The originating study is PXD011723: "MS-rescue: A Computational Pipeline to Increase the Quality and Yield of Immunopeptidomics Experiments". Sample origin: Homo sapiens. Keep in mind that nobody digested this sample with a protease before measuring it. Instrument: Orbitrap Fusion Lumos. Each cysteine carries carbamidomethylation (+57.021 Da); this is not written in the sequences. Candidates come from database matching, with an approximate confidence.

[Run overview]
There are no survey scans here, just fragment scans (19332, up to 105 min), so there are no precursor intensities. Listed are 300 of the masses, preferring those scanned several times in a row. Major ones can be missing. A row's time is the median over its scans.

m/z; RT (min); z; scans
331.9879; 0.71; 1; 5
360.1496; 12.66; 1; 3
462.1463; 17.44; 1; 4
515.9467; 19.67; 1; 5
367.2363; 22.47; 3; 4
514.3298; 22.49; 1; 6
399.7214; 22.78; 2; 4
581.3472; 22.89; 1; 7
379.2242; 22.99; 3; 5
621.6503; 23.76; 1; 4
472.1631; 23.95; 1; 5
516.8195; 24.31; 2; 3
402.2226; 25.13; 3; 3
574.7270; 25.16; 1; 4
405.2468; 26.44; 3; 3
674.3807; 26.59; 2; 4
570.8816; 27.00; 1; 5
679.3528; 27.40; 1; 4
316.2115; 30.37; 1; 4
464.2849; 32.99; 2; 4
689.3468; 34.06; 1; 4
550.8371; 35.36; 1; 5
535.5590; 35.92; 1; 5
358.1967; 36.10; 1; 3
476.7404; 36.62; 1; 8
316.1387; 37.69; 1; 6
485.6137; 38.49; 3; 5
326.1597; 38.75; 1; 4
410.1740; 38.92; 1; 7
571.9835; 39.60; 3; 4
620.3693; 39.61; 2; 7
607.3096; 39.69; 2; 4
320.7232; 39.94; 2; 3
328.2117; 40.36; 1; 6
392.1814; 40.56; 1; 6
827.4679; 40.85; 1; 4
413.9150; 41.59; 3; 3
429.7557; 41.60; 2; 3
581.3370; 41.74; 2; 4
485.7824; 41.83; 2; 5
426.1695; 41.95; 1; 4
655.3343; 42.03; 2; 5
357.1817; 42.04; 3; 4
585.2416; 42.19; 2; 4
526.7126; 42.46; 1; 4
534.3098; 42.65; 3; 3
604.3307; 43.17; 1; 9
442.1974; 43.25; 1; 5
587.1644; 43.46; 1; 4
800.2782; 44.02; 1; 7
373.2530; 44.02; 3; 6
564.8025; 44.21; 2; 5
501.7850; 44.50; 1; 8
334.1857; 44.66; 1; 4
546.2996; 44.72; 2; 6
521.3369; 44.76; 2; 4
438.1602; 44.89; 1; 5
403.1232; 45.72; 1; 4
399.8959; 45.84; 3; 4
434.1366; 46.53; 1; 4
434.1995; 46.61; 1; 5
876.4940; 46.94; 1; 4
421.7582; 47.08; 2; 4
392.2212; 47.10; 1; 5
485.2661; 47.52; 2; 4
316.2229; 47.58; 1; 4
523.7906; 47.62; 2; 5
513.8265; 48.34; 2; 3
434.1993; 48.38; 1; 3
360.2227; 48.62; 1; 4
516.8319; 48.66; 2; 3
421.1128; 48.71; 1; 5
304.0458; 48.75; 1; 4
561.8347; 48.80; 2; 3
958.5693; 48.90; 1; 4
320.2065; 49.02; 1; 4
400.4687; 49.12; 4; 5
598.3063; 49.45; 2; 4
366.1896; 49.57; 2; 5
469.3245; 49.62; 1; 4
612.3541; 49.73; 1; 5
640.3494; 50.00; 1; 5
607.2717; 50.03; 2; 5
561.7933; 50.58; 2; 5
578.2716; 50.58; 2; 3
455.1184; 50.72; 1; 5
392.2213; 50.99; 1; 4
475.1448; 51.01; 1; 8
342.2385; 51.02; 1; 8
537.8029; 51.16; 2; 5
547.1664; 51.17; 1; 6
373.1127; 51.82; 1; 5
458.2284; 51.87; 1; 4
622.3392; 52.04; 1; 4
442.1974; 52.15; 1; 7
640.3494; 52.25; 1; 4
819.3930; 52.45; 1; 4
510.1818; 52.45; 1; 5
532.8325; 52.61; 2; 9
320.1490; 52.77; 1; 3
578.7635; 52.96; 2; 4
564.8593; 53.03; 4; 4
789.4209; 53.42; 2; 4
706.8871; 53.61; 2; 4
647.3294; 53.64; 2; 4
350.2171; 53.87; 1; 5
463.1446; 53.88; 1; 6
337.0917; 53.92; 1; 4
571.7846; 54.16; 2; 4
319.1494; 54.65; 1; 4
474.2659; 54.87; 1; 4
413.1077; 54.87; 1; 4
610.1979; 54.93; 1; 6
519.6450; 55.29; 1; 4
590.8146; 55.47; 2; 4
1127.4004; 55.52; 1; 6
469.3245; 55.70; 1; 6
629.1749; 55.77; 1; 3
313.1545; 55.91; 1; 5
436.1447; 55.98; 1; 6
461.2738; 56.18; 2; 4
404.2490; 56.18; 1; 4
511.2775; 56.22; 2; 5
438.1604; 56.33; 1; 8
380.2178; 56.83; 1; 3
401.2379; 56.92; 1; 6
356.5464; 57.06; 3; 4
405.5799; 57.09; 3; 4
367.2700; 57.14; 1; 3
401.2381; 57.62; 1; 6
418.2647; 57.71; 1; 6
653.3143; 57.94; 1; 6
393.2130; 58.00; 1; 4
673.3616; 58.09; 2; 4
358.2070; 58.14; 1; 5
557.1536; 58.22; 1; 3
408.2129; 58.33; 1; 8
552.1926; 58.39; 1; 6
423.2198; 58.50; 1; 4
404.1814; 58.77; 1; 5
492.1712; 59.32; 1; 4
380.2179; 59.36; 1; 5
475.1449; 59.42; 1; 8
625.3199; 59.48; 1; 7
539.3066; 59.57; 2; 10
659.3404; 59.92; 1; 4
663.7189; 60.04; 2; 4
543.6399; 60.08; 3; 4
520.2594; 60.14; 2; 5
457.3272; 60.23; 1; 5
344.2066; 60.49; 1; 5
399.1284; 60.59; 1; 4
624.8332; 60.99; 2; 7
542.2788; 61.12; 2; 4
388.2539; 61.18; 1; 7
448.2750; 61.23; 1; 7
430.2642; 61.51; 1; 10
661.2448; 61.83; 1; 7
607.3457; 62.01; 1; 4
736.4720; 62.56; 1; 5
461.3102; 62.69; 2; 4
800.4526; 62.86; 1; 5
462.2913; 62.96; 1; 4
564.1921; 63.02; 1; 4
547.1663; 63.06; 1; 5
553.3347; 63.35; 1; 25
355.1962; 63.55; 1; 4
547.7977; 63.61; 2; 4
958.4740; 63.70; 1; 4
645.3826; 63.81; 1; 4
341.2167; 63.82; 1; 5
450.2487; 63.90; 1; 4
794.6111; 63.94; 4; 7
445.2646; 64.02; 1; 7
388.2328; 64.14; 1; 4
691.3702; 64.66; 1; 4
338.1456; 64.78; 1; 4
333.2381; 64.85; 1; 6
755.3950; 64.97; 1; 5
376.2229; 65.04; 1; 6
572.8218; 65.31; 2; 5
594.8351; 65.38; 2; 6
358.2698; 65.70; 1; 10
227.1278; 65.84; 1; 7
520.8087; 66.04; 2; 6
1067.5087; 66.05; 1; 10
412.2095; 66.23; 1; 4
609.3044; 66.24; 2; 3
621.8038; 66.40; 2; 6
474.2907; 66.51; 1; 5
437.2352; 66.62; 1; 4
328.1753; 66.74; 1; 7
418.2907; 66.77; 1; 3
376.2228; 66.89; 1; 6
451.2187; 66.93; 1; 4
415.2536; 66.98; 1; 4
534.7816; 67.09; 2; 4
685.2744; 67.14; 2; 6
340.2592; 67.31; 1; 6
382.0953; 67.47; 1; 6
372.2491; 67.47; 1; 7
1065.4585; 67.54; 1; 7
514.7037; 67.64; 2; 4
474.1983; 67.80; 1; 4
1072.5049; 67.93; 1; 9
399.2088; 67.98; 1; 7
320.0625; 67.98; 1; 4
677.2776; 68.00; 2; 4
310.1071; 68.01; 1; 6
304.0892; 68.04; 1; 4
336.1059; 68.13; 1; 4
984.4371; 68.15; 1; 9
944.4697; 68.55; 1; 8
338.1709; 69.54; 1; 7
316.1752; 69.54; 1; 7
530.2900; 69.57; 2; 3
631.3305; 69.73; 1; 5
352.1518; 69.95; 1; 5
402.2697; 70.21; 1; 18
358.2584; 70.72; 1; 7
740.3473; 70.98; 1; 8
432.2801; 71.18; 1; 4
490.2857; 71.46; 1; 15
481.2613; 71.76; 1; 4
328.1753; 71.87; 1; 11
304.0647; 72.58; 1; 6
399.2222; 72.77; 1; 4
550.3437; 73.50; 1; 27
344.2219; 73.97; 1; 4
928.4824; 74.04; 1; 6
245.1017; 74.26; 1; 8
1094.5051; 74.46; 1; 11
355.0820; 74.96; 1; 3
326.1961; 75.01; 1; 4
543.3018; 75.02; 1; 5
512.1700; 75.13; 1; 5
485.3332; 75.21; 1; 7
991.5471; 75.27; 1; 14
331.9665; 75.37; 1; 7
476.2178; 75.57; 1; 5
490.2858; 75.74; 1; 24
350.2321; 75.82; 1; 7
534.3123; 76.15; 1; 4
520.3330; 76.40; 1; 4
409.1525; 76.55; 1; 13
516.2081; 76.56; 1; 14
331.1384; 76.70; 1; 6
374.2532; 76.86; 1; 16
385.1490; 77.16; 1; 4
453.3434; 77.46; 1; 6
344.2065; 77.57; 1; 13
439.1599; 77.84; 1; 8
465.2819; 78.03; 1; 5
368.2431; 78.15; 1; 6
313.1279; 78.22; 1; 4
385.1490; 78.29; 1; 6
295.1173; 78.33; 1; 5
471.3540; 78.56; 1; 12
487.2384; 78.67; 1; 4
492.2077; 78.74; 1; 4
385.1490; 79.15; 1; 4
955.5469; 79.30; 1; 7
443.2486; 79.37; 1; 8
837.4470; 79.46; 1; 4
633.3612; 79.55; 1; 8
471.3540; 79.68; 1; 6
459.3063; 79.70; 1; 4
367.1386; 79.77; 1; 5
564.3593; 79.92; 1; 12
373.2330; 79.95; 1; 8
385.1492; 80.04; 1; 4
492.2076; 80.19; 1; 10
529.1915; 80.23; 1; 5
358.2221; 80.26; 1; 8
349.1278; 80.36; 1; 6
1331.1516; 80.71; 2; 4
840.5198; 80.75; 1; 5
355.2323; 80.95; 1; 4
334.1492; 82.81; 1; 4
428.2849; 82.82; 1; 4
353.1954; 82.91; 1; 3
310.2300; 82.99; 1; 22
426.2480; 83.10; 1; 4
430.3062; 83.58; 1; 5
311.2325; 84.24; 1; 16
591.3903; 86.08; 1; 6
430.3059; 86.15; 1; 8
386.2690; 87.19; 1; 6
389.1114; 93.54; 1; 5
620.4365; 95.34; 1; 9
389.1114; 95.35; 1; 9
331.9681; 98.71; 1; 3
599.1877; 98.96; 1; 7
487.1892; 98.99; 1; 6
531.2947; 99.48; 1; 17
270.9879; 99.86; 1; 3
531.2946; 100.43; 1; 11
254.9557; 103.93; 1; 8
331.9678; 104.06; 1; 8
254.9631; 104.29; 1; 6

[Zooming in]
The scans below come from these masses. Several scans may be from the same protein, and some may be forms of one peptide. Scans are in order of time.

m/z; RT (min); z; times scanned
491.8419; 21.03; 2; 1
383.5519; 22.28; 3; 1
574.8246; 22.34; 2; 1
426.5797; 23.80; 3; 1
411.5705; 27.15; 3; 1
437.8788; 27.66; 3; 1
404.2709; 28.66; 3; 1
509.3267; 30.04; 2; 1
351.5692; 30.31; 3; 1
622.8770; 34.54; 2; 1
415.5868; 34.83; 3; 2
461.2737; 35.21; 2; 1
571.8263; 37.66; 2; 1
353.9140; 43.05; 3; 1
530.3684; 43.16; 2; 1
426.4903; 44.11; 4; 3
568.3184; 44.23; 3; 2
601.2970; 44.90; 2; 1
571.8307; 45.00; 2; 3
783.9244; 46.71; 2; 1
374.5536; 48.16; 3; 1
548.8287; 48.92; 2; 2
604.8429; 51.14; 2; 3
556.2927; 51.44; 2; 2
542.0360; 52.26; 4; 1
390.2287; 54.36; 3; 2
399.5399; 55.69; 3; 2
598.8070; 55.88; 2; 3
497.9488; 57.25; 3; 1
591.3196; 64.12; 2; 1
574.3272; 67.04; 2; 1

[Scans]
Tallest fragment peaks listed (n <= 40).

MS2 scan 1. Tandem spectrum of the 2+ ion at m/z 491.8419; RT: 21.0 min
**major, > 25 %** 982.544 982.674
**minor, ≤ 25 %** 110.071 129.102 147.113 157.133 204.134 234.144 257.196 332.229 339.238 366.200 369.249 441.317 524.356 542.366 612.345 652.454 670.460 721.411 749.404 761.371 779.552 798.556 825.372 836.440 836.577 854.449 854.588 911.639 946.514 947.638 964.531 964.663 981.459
Interpreted peaks:
y1-18	129.10
y1	147.11
a2	157.13
y2	204.13
y3	332.23
b4	441.32
y5	542.37
y6	670.46
b7	779.55
y7	798.56
b8	836.58
y8	911.64
precursor	982.67
Interpretation: ALKKPIKGK (confident, 99%)
From: N-lysine methyltransferase KMT5A (KMT5A, Q9NQR1)

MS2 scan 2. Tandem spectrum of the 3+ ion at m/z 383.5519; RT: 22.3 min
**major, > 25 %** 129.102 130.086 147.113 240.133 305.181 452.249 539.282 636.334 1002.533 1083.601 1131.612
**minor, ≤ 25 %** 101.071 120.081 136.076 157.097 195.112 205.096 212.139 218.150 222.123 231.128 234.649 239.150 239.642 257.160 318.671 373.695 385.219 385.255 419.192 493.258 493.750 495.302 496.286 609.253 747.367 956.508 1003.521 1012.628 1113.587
Interpreted peaks:
imm. Q	101.07
b2-18^2	120.08
y1-18	129.10
y1-17	130.09
y1	147.11
y2	218.15
b2-18	239.15
b2-17	240.13
b2	257.16
y3	305.18
y6^2	318.67
y7-18^2	373.70
internal QKQ	385.22
b3	385.26
internal PSFS	419.19
y4	452.25
b9-17^2	493.26
b4-18	495.30
b4-17	496.29
y5	539.28
y6	636.33
y7-17	747.37
b9	1002.53
y9-17	1003.52
Interpretation: KQKQPSFSAK (confident, 99%)
From: Securin (PTTG1, O95997) (or a close relative)

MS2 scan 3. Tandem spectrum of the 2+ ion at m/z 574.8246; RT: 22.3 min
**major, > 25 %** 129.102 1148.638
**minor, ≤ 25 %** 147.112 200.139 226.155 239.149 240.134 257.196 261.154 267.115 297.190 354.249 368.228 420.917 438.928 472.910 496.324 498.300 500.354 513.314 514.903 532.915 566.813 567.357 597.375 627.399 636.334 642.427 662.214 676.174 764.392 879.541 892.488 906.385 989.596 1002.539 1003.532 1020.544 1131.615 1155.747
Same neutral mass as scan 2, in a different charge state and at about the same time. Shared peaks include scan 2's b9, y1 and y6.
Interpreted peaks:
y1-18	129.10
y1	147.11
y2-18	200.14
b2-18	239.15
b2-17	240.13
b3-17	368.23
b4	513.31
y6	636.33
y7	764.39
y8	892.49
b9	1002.54
y9	1020.54
precursor	1148.64
Interpretation: KQKQPSFSAK (confident, 99%)
From: Securin (PTTG1, O95997) (or a close relative)

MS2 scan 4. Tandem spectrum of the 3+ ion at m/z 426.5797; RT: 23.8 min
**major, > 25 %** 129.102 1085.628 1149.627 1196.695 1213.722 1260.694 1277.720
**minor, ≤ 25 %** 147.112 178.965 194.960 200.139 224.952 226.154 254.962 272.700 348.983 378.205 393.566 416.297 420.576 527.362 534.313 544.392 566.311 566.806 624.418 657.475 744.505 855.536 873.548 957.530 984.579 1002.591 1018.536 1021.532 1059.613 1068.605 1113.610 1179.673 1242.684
Interpreted peaks:
y1-18	129.10
y1	147.11
y3-17^2	200.14
y4^2	272.70
y3	416.30
precursor-18^3	420.58
y4-17	527.36
y4	544.39
b9^2	566.31
y9-17^2	566.81
y5	657.48
y6	744.51
y7-18	855.54
y7	873.55
y8-18	984.58
y8	1002.59
b8	1018.54
y9-64	1085.63
b9-18	1113.61
y9	1149.63
precursor	1277.72
Interpretation: KM(ox)EESLKRLK (confident, 99%)
From: Conserved oligomeric Golgi complex subunit 2 (COG2, Q14746)

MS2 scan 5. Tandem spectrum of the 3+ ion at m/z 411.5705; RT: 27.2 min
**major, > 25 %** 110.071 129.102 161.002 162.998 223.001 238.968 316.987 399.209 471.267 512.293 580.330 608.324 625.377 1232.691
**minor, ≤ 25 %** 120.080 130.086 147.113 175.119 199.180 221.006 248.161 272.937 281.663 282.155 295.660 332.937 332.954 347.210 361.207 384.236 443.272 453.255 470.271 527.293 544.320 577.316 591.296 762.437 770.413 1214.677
Interpreted peaks:
imm. H	110.07
y1	175.12
b5-18^2	295.66
b6^2	361.21
b3	384.24
y3	399.21
a4	443.27
b4-18	453.26
b4	471.27
y4	512.29
a5	580.33
b5-17	591.30
b5	608.32
y5	625.38
y6	762.44
precursor	1232.69
Interpretation: RLNSHLLSHR (confident, 99%)
From: Zinc finger protein 496 (ZNF496, Q96IT1)
Likely also present: RVVDGKDLTTK/3 at m/z 411.24, with y1 147.11, y2 248.16, b4 470.27, b5 527.29, y5 577.32, b7 770.41

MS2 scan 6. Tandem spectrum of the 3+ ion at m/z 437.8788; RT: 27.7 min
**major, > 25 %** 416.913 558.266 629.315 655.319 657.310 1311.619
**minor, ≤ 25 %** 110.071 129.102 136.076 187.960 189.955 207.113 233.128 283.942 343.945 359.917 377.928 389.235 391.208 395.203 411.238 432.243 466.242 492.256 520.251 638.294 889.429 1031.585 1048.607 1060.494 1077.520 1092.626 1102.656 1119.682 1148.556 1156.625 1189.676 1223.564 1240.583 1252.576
Interpreted peaks:
imm. H	110.07
imm. Y	136.08
a2	207.11
b3	391.21
y3	395.20
a4	492.26
b4	520.25
y4	558.27
a5	629.32
y5-17	638.29
y5	655.32
b5	657.31
y8-17	1060.49
y8	1077.52
y9-17	1223.56
y9	1240.58
precursor	1311.62
Interpretation: AYREHPYGRY (confident, 99%)
From: KH domain-containing, RNA-binding, signal transduction-associated protein 1 (KHDRBS1, Q07666)

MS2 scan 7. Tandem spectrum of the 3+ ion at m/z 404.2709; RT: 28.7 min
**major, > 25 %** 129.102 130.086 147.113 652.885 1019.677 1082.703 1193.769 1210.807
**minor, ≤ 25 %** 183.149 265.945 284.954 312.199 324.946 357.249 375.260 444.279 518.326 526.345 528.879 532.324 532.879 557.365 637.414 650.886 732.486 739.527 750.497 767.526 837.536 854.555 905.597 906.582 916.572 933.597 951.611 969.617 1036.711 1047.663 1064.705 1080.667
Interpreted peaks:
y1-18	129.10
y1-17	130.09
y1	147.11
y3	357.25
b7-18^2	375.26
y4	444.28
b5	526.35
y5	557.37
b6-17	637.41
a7	739.53
b7-17	750.50
b7	767.53
b8-17	837.54
b8	854.56
b9-18	933.60
b9	951.61
y9	969.62
b10-17	1047.66
y10	1082.70
Interpretation: KLRAGKLSPLK (confident, 99%)
From: Histone-lysine N-methyltransferase 2A (KMT2A, Q03164)

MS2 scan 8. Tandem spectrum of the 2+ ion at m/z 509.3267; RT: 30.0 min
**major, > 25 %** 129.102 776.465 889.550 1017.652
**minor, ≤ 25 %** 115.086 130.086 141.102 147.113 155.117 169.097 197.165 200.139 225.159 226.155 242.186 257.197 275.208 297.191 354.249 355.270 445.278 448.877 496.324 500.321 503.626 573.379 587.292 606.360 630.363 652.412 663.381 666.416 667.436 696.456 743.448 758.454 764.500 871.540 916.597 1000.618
Interpreted peaks:
y1-18	129.10
y1-17	130.09
y1	147.11
b2-17	225.16
b2	242.19
y2-18	257.20
y2	275.21
b3	355.27
y8^2	445.28
precursor-18^2	500.32
y5	606.36
y6	663.38
b7	743.45
y7-18	758.45
y7	776.47
b8	871.54
y8	889.55
Interpretation: KIIGPFSKK (confident, 99%)
From: Cytosolic carboxypeptidase 1 (AGTPBP1, Q9UPW5)

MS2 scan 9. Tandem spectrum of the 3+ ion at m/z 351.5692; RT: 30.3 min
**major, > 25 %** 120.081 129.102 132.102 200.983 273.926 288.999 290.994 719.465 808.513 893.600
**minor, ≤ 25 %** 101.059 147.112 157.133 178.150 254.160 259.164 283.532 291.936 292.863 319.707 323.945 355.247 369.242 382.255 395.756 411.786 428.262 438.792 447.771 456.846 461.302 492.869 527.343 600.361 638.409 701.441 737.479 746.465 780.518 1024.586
Interpreted peaks:
y1	132.10
b2	254.16
b5^2	319.71
b6^2	369.24
b3	382.26
b7-18^2	395.76
b8^2	461.30
b5	638.41
b6-18	719.47
b6	737.48
a7	780.52
b7	808.51
Interpretation: RPKQKVALL (confident, 99%)
From: Chromosome transmission fidelity protein 18 homolog (CHTF18, Q8WVB6)

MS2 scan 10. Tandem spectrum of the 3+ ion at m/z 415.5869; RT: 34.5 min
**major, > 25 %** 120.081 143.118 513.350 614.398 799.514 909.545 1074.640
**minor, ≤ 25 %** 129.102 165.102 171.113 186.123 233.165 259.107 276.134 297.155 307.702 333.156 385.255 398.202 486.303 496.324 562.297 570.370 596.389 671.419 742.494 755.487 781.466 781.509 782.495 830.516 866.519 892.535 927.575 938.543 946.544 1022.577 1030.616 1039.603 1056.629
Interpreted peaks:
imm. F	120.08
y1-18	129.10
a2	143.12
b2	171.11
internal GK	186.12
internal FQ	276.13
y5^2	307.70
internal FQG	333.16
y4-17	496.32
y4	513.35
y5-18	596.39
y5	614.40
y6	742.49
y7-18	781.51
y7-17	782.50
y7	799.51
y8	927.58
y9-18	1056.63
y9	1074.64
Interpretation: GLFQGKTPLRK (confident, 99%)
From: Targeting protein for Xklp2 (TPX2, Q9ULW0)

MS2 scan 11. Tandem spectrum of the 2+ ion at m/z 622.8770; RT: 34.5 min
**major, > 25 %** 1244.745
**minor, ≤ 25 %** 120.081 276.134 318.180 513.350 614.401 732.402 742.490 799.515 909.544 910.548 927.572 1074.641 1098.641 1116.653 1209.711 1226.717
Same neutral mass as scan 10, in a different charge state and at about the same time. The peaks in common include that scan's y4, y5, y6, y7, y8 and y9.
Interpreted peaks:
imm. F	120.08
b3	318.18
y4	513.35
y5	614.40
b7	732.40
y6	742.49
y7	799.52
y8-17	910.55
y8	927.57
y9	1074.64
b10	1098.64
precursor	1244.75
Interpretation: GLFQGKTPLRK (confident, 99%)
From: Targeting protein for Xklp2 (TPX2, Q9ULW0)

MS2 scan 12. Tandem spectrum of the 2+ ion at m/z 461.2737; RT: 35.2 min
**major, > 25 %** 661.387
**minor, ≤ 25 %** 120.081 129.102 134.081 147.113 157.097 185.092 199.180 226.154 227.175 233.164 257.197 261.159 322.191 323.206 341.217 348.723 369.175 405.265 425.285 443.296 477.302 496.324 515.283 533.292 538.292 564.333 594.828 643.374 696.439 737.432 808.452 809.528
Interpreted peaks:
imm. F	120.08
y1-18	129.10
y1	147.11
internal PS-28	157.10
internal PS	185.09
a2	233.16
y2-18	257.20
b2	261.16
y6-18^2	322.19
y4	477.30
internal PSTTK	515.28
y5	564.33
y6-18	643.37
y6	661.39
y7	808.45
Interpretation: LFPSTTKK (confident, 99%)
From: DNA-directed RNA polymerase I subunit RPA34 (POLR1G, O15446)

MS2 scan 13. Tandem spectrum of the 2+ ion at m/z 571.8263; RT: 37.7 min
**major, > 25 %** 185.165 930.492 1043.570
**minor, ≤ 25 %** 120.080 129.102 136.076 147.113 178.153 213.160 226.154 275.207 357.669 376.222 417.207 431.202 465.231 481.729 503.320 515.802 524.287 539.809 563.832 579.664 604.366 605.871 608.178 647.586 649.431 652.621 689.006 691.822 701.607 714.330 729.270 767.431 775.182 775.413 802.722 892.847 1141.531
Interpreted peaks:
y1-18	129.10
imm. Y	136.08
y1	147.11
a2	185.17
b2	213.16
y2	275.21
b3	376.22
y4	503.32
y5	604.37
y6	767.43
y7	930.49
y8	1043.57
Interpretation: VLYYTVEKK (confident, 99%)
From: Inositol hexakisphosphate kinase 2 (IP6K2, Q9UHH9)

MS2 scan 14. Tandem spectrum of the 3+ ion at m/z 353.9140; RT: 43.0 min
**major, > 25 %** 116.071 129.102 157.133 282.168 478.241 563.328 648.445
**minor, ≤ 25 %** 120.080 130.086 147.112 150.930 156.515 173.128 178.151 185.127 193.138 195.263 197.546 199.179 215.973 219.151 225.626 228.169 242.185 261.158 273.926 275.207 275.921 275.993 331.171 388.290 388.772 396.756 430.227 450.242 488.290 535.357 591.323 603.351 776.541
Interpreted peaks:
imm. F	120.08
y1-18	129.10
y1-17	130.09
y1	147.11
a2	157.13
b2	185.13
y2	275.21
y3	388.29
y6^2	388.77
y4	535.36
y5	648.45
y6	776.54
Interpretation: AIVKLFLKK (confident, 99%)
From: AP-2 complex subunit beta (AP2B1, P63010) (or a close relative)

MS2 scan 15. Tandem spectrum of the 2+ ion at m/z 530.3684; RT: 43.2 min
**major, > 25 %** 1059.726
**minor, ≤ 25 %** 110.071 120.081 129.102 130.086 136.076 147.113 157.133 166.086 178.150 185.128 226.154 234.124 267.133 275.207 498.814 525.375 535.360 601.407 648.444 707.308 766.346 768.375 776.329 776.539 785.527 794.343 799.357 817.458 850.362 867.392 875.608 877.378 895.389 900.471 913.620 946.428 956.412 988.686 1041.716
Same neutral mass as scan 14, at another charge and at about the same time. The peaks in common include that scan's b2, y1, y2, y4, y5 and y6.
Interpreted peaks:
imm. F	120.08
y1-18	129.10
y1-17	130.09
y1	147.11
a2	157.13
b2	185.13
y2	275.21
b5	525.38
y4	535.36
y5	648.44
y6	776.54
b7	785.53
y7	875.61
b8	913.62
y8	988.69
precursor	1059.73
Interpretation: AIVKLFLKK (confident, 99%)
From: AP-2 complex subunit beta (AP2B1, P63010) (or a close relative)
Likely also present: NFDRSSSTF/2 at m/z 530.74, with y1 166.09, y2 267.13, b6 707.31, b7 794.34, y7 799.36, b8 895.39, y8 946.43

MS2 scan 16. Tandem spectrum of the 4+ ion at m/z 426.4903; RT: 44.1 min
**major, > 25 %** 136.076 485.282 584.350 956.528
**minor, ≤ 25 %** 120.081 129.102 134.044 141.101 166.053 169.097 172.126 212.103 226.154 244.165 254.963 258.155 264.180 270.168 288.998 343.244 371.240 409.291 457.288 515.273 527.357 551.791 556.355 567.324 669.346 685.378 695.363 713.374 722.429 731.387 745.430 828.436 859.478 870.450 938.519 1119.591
Interpreted peaks:
imm. F	120.08
y1-18	129.10
imm. Y	136.08
internal PN	212.10
y2-18	226.15
y2	244.17
b2	258.16
a3	343.24
b3	371.24
a4	457.29
b4	485.28
internal PNFR	515.27
y9-17^2	551.79
a5	556.36
b5-17	567.32
b5	584.35
internal PNFRPT	713.37
y6	745.43
y7	859.48
y8-18	938.52
y8	956.53
y9	1119.59
Interpretation: RTINVYPNFRPTPK (confident, 99%)
From: NADH dehydrogenase [ubiquinone] 1 beta subcomplex subunit 4 (NDUFB4, O95168)

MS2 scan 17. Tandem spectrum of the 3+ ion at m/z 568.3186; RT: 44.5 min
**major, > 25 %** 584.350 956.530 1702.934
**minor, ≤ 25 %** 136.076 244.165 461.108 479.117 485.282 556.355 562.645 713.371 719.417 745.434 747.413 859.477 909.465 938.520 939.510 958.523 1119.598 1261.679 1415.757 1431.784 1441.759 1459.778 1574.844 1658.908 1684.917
Same neutral mass as scan 16, in a different charge state and at about the same time. Recurring here: that scan's b4, b5, y2, y6, y7, y8 and y9.
Interpreted peaks:
imm. Y	136.08
y2	244.17
b4	485.28
a5	556.36
precursor-17^3	562.65
b5	584.35
internal PNFRPT	713.37
a6	719.42
y6	745.43
b6	747.41
y7	859.48
y8-18	938.52
y8-17	939.51
y8	956.53
y9	1119.60
b10	1261.68
a12	1431.78
b12-18	1441.76
b12	1459.78
precursor	1702.93
Interpretation: RTINVYPNFRPTPK (confident, 99%)
From: NADH dehydrogenase [ubiquinone] 1 beta subcomplex subunit 4 (NDUFB4, O95168)

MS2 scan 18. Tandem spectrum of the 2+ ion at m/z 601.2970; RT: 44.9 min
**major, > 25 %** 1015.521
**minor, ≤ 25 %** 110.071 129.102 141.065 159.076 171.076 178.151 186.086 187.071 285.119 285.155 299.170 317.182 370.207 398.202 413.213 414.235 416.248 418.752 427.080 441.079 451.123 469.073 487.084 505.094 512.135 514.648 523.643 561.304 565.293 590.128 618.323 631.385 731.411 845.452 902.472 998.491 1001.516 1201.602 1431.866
Interpreted peaks: no ion series assigned
Interpretation: no peptide assigned

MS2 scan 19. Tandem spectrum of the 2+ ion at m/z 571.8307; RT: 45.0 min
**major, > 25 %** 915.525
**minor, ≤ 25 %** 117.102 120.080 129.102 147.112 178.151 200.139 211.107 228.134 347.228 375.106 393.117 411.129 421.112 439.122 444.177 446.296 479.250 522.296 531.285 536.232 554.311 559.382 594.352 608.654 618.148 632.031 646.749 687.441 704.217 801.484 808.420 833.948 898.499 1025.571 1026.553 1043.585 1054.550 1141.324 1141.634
Interpreted peaks:
y1-18	129.10
y1	147.11
a2	200.14
b2-17	211.11
b2	228.13
y3	347.23
y4	446.30
y9^2	522.30
y5	559.38
y6	687.44
y7	801.48
y8-17	898.50
y8	915.53
y9-18	1025.57
y9-17	1026.55
y9	1043.59
Interpretation: VQNNQLVSLK (confident, 99%)
From: Heat shock factor protein 2 (HSF2, Q03933)

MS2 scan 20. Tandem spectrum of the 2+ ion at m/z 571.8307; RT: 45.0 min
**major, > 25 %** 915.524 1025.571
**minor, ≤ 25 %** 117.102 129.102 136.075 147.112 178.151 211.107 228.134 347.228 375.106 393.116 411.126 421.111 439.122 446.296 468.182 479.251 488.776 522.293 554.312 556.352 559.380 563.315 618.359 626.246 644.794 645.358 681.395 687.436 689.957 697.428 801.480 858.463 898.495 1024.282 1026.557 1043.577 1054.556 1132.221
The same precursor as scan 19 and at about the same time. Recurring here: that scan's y3, y4, y5, y6, y7, y8, y9 and y9^2.
Interpreted peaks:
y1-18	129.10
y1	147.11
b2-17	211.11
b2	228.13
y3	347.23
y4	446.30
y9^2	522.29
y5	559.38
precursor-17^2	563.32
y6	687.44
y7	801.48
y8-17	898.50
y8	915.52
y9-18	1025.57
y9-17	1026.56
y9	1043.58
Interpretation: VQNNQLVSLK (confident, 99%)
From: Heat shock factor protein 2 (HSF2, Q03933)

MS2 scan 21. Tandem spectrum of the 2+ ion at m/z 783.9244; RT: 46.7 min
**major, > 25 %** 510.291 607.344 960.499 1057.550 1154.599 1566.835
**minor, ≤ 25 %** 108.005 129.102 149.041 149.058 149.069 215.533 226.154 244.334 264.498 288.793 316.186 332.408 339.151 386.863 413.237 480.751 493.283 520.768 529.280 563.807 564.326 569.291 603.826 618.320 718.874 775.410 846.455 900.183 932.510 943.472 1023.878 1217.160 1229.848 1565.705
Interpreted peaks:
y3	316.19
y4	413.24
b10^2	480.75
b5	493.28
y5	510.29
b11-17^2	520.77
b11^2	529.28
b6	564.33
b12-17^2	569.29
y6	607.34
precursor-17^2	775.41
b9	846.46
b10-17	943.47
b10	960.50
b11	1057.55
b12	1154.60
precursor	1566.84
Interpretation: APRPAAPANNPPPPSL (fairly confident, 90%)
From: Splicing factor 1 (SF1, Q15637)

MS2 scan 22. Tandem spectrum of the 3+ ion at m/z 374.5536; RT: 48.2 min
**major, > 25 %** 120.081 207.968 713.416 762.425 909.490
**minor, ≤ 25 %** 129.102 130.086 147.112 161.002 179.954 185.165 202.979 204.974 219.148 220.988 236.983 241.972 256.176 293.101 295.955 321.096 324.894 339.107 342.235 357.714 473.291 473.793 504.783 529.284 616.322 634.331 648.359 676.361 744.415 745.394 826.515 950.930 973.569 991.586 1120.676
Interpreted peaks:
imm. F	120.08
y1-18	129.10
y1-17	130.09
y1	147.11
a2	185.17
y8^2	504.78
internal FPRQ	529.28
internal PRQFS	616.32
y6-18	744.42
y6-17	745.39
y6	762.43
y7	909.49
Interpretation: IVFPRQFSK (confident, 99%)
From: Cadherin-2 (CDH2, P19022)

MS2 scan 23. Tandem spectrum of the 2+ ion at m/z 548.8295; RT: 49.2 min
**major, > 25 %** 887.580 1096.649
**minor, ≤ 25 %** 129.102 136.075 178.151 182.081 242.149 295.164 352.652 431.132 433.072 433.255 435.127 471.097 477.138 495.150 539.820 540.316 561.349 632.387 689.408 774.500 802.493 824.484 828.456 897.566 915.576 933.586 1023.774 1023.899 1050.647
Interpreted peaks:
imm. Y	136.08
y1	182.08
internal AGL	242.15
y2	295.16
b3	433.26
precursor-18^2	539.82
precursor-17^2	540.32
b4	561.35
b5	632.39
b6	689.41
a7	774.50
b7	802.49
a8	887.58
b8-18	897.57
b8	915.58
precursor	1096.65
Interpretation: RLYKAGLLY (confident, 99%)
From: Valine--tRNA ligase, mitochondrial (VARS2, Q5ST30)

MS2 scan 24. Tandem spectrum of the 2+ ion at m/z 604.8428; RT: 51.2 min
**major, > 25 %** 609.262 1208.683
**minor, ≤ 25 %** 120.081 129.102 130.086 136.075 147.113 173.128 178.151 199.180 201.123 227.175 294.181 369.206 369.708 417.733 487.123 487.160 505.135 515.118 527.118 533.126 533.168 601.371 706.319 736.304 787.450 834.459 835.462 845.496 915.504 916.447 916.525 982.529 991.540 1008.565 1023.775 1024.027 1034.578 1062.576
Interpreted peaks:
imm. F	120.08
y1-18	129.10
y1-17	130.09
imm. Y	136.08
y1	147.11
a2	173.13
b2	201.12
y2	294.18
b7	787.45
y7	845.50
b8	915.50
y8-17	991.54
y8	1008.57
a9	1034.58
b9	1062.58
precursor	1208.68
Interpretation: SLYPRGIQFK (confident, 99%)
From: Linker for activation of T-cells family member 1 (LAT, O43561)

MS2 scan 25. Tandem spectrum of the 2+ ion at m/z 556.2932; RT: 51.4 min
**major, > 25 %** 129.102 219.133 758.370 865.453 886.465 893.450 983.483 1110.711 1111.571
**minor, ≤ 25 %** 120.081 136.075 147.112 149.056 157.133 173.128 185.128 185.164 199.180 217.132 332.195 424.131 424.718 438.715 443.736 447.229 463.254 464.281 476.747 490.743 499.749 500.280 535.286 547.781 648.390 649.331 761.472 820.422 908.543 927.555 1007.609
Interpreted peaks:
imm. F	120.08
imm. Y	136.08
y2	219.13
b7-17^2	438.72
b7^2	447.23
y4	463.25
b8^2	490.74
b4	535.29
precursor-17^2	547.78
b5	649.33
y7	820.42
a7	865.45
b7	893.45
y8	983.48
precursor	1111.57
Interpretation: KYKDNPFSL (confident, 99%)
From: ADP-ribosylation factor GTPase-activating protein 2 (ARFGAP2, Q8N6H7)

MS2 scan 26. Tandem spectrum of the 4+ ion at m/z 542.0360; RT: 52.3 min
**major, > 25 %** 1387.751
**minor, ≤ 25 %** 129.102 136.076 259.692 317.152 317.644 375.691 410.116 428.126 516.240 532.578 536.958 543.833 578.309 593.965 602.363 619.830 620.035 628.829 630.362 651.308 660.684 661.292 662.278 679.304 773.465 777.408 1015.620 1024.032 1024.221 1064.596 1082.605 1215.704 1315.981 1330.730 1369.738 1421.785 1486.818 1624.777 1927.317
Interpreted peaks:
imm. Y	136.08
b5	516.24
y10^2	543.83
a6	651.31
y18^3	660.68
b6-18	661.29
b6-17	662.28
b6	679.30
y9	1015.62
y11	1215.70
y12	1330.73
y13-18	1369.74
y13	1387.75
y14	1486.82
Interpretation: GQKDSYVGDEAQSKRGILTL (fairly confident, 90%)
From: Actin, cytoplasmic 2 (ACTG1, P63261) (or a close relative)

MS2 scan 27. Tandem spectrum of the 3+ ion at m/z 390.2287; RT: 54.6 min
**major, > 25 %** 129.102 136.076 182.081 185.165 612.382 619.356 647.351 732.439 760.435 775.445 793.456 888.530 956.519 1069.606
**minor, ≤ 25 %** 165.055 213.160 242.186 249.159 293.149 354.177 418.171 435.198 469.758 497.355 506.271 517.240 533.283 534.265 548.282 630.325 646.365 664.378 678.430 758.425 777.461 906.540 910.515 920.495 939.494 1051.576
Interpreted peaks: no ion series assigned
Interpretation: unassigned

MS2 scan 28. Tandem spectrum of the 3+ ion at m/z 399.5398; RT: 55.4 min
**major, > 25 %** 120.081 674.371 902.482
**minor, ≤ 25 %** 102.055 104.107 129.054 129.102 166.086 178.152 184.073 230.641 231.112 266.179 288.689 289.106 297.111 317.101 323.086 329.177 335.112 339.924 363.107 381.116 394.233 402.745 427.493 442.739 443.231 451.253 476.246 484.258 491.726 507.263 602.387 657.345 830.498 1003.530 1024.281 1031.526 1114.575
Interpreted peaks:
imm. E	102.06
imm. F	120.08
y1	166.09
b3^2	230.64
b5-17^2	329.18
b6^2	394.23
b7-18^2	442.74
b7-17^2	443.23
b8-18^2	507.26
b5-17	657.35
b5	674.37
b7	902.48
a8	1003.53
b8	1031.53
Interpretation: FRRVDIDEF (confident, 98%)
From: Actin-related protein 2/3 complex subunit 5-like protein (ARPC5L, Q9BPX5)

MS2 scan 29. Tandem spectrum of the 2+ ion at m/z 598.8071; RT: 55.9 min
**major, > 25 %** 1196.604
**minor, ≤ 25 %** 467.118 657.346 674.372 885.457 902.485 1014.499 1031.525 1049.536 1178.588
The same neutral mass as scan 28, at another charge and at about the same time. Shared peaks include scan 28's b5, b7 and b8.
Interpreted peaks:
b5-17	657.35
b5	674.37
b7-17	885.46
b7	902.49
b8-17	1014.50
b8	1031.53
y8	1049.54
precursor	1196.60
Interpretation: FRRVDIDEF (confident, 99%)
From: Actin-related protein 2/3 complex subunit 5-like protein (ARPC5L, Q9BPX5)

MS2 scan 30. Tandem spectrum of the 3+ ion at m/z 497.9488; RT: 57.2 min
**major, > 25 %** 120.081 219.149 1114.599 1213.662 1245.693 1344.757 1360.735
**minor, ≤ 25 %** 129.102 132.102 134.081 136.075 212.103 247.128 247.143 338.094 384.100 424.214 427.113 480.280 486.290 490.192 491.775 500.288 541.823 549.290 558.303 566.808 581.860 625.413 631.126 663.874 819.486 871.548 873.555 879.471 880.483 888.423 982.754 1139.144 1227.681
Interpreted peaks:
imm. F	120.08
y1	132.10
imm. Y	136.08
internal NP	212.10
a2	219.15
y2	247.13
b2	247.14
internal PNYD	490.19
b9^2	541.82
y9^2	566.81
y11-18^2	663.87
b7	871.55
y9-18	1114.60
b10	1245.69
y11	1344.76
b11	1360.74
Interpretation: FVILRKNPNYDL (confident, 99%)
From: 26S proteasome non-ATPase regulatory subunit 2 (PSMD2, Q13200)

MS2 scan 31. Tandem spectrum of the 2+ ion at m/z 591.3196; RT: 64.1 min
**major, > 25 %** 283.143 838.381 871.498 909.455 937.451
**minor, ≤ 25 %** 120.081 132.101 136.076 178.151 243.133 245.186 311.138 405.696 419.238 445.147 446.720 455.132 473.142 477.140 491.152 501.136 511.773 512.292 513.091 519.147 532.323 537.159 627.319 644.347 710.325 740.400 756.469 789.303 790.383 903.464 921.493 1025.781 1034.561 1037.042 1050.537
Interpreted peaks:
imm. F	120.08
y1	132.10
imm. Y	136.08
y2	245.19
a2	283.14
b2	311.14
internal QRQV	512.29
b5	710.33
y6	756.47
b6	838.38
y7	871.50
a7	909.46
b7	937.45
y8	1034.56
b8	1050.54
Interpretation: FYDQRQVLL (confident, 99%)
From: Phosphatidylinositol N-acetylglucosaminyltransferase subunit Q (PIGQ, Q9BRB3)

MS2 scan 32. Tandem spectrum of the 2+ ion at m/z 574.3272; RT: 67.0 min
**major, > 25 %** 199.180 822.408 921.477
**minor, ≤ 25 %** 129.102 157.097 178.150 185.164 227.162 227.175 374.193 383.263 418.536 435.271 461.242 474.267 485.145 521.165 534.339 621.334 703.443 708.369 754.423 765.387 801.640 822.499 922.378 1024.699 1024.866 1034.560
Interpreted peaks:
internal VG-28	129.10
internal VG	157.10
a2	199.18
b2	227.18
y7-18^2	374.19
b4	383.26
y9^2	461.24
y4	474.27
y5	621.33
y6	708.37
y7	765.39
y8	822.41
y9	921.48
y10	1034.56
Interpretation: LIVGGSFGLRE (confident, 99%)
From: Cytochrome c oxidase assembly protein COX16 homolog, mitochondrial (COX16, Q9P0S2)

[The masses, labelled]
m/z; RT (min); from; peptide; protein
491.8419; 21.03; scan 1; ALKKPIKGK; KMT5A
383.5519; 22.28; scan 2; KQKQPSFSAK; PTTG1 (or a close relative)
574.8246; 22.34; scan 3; KQKQPSFSAK; PTTG1 (or a close relative)
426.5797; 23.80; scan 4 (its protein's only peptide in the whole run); KM(ox)EESLKRLK; COG2 (rests on one peptide)
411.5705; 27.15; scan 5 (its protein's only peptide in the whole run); RLNSHLLSHR; ZNF496 (rests on one peptide)
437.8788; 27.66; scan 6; AYREHPYGRY; KHDRBS1
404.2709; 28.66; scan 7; KLRAGKLSPLK; KMT2A
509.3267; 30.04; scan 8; KIIGPFSKK; AGTPBP1
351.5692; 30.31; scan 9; RPKQKVALL; CHTF18
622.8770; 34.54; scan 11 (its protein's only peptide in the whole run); GLFQGKTPLRK; TPX2 (rests on one peptide)
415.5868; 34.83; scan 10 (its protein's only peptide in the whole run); GLFQGKTPLRK; TPX2 (rests on one peptide)
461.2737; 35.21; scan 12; LFPSTTKK; POLR1G
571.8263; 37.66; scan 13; VLYYTVEKK; IP6K2
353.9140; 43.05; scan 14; AIVKLFLKK; AP2B1 (or a close relative)
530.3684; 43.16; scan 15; AIVKLFLKK; AP2B1 (or a close relative)
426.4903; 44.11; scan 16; RTINVYPNFRPTPK; NDUFB4
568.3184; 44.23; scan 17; RTINVYPNFRPTPK; NDUFB4
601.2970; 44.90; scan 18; unknown; -
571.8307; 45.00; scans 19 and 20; VQNNQLVSLK; HSF2
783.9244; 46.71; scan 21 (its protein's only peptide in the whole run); APRPAAPANNPPPPSL; SF1 (rests on one peptide)
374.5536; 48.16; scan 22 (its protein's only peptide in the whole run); IVFPRQFSK; CDH2 (rests on one peptide)
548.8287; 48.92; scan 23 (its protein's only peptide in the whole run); RLYKAGLLY; VARS2 (rests on one peptide)
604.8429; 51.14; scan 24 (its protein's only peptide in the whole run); SLYPRGIQFK; LAT (rests on one peptide)
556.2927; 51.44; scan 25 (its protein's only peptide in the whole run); KYKDNPFSL; ARFGAP2 (rests on one peptide)
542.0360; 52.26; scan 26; GQKDSYVGDEAQSKRGILTL; ACTG1 (or a close relative)
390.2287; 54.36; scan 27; unknown; -
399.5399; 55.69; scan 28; FRRVDIDEF; ARPC5L
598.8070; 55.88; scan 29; FRRVDIDEF; ARPC5L
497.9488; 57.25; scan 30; FVILRKNPNYDL; PSMD2
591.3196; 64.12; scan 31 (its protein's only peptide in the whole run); FYDQRQVLL; PIGQ (rests on one peptide)
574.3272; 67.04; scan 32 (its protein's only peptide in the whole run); LIVGGSFGLRE; COX16 (rests on one peptide)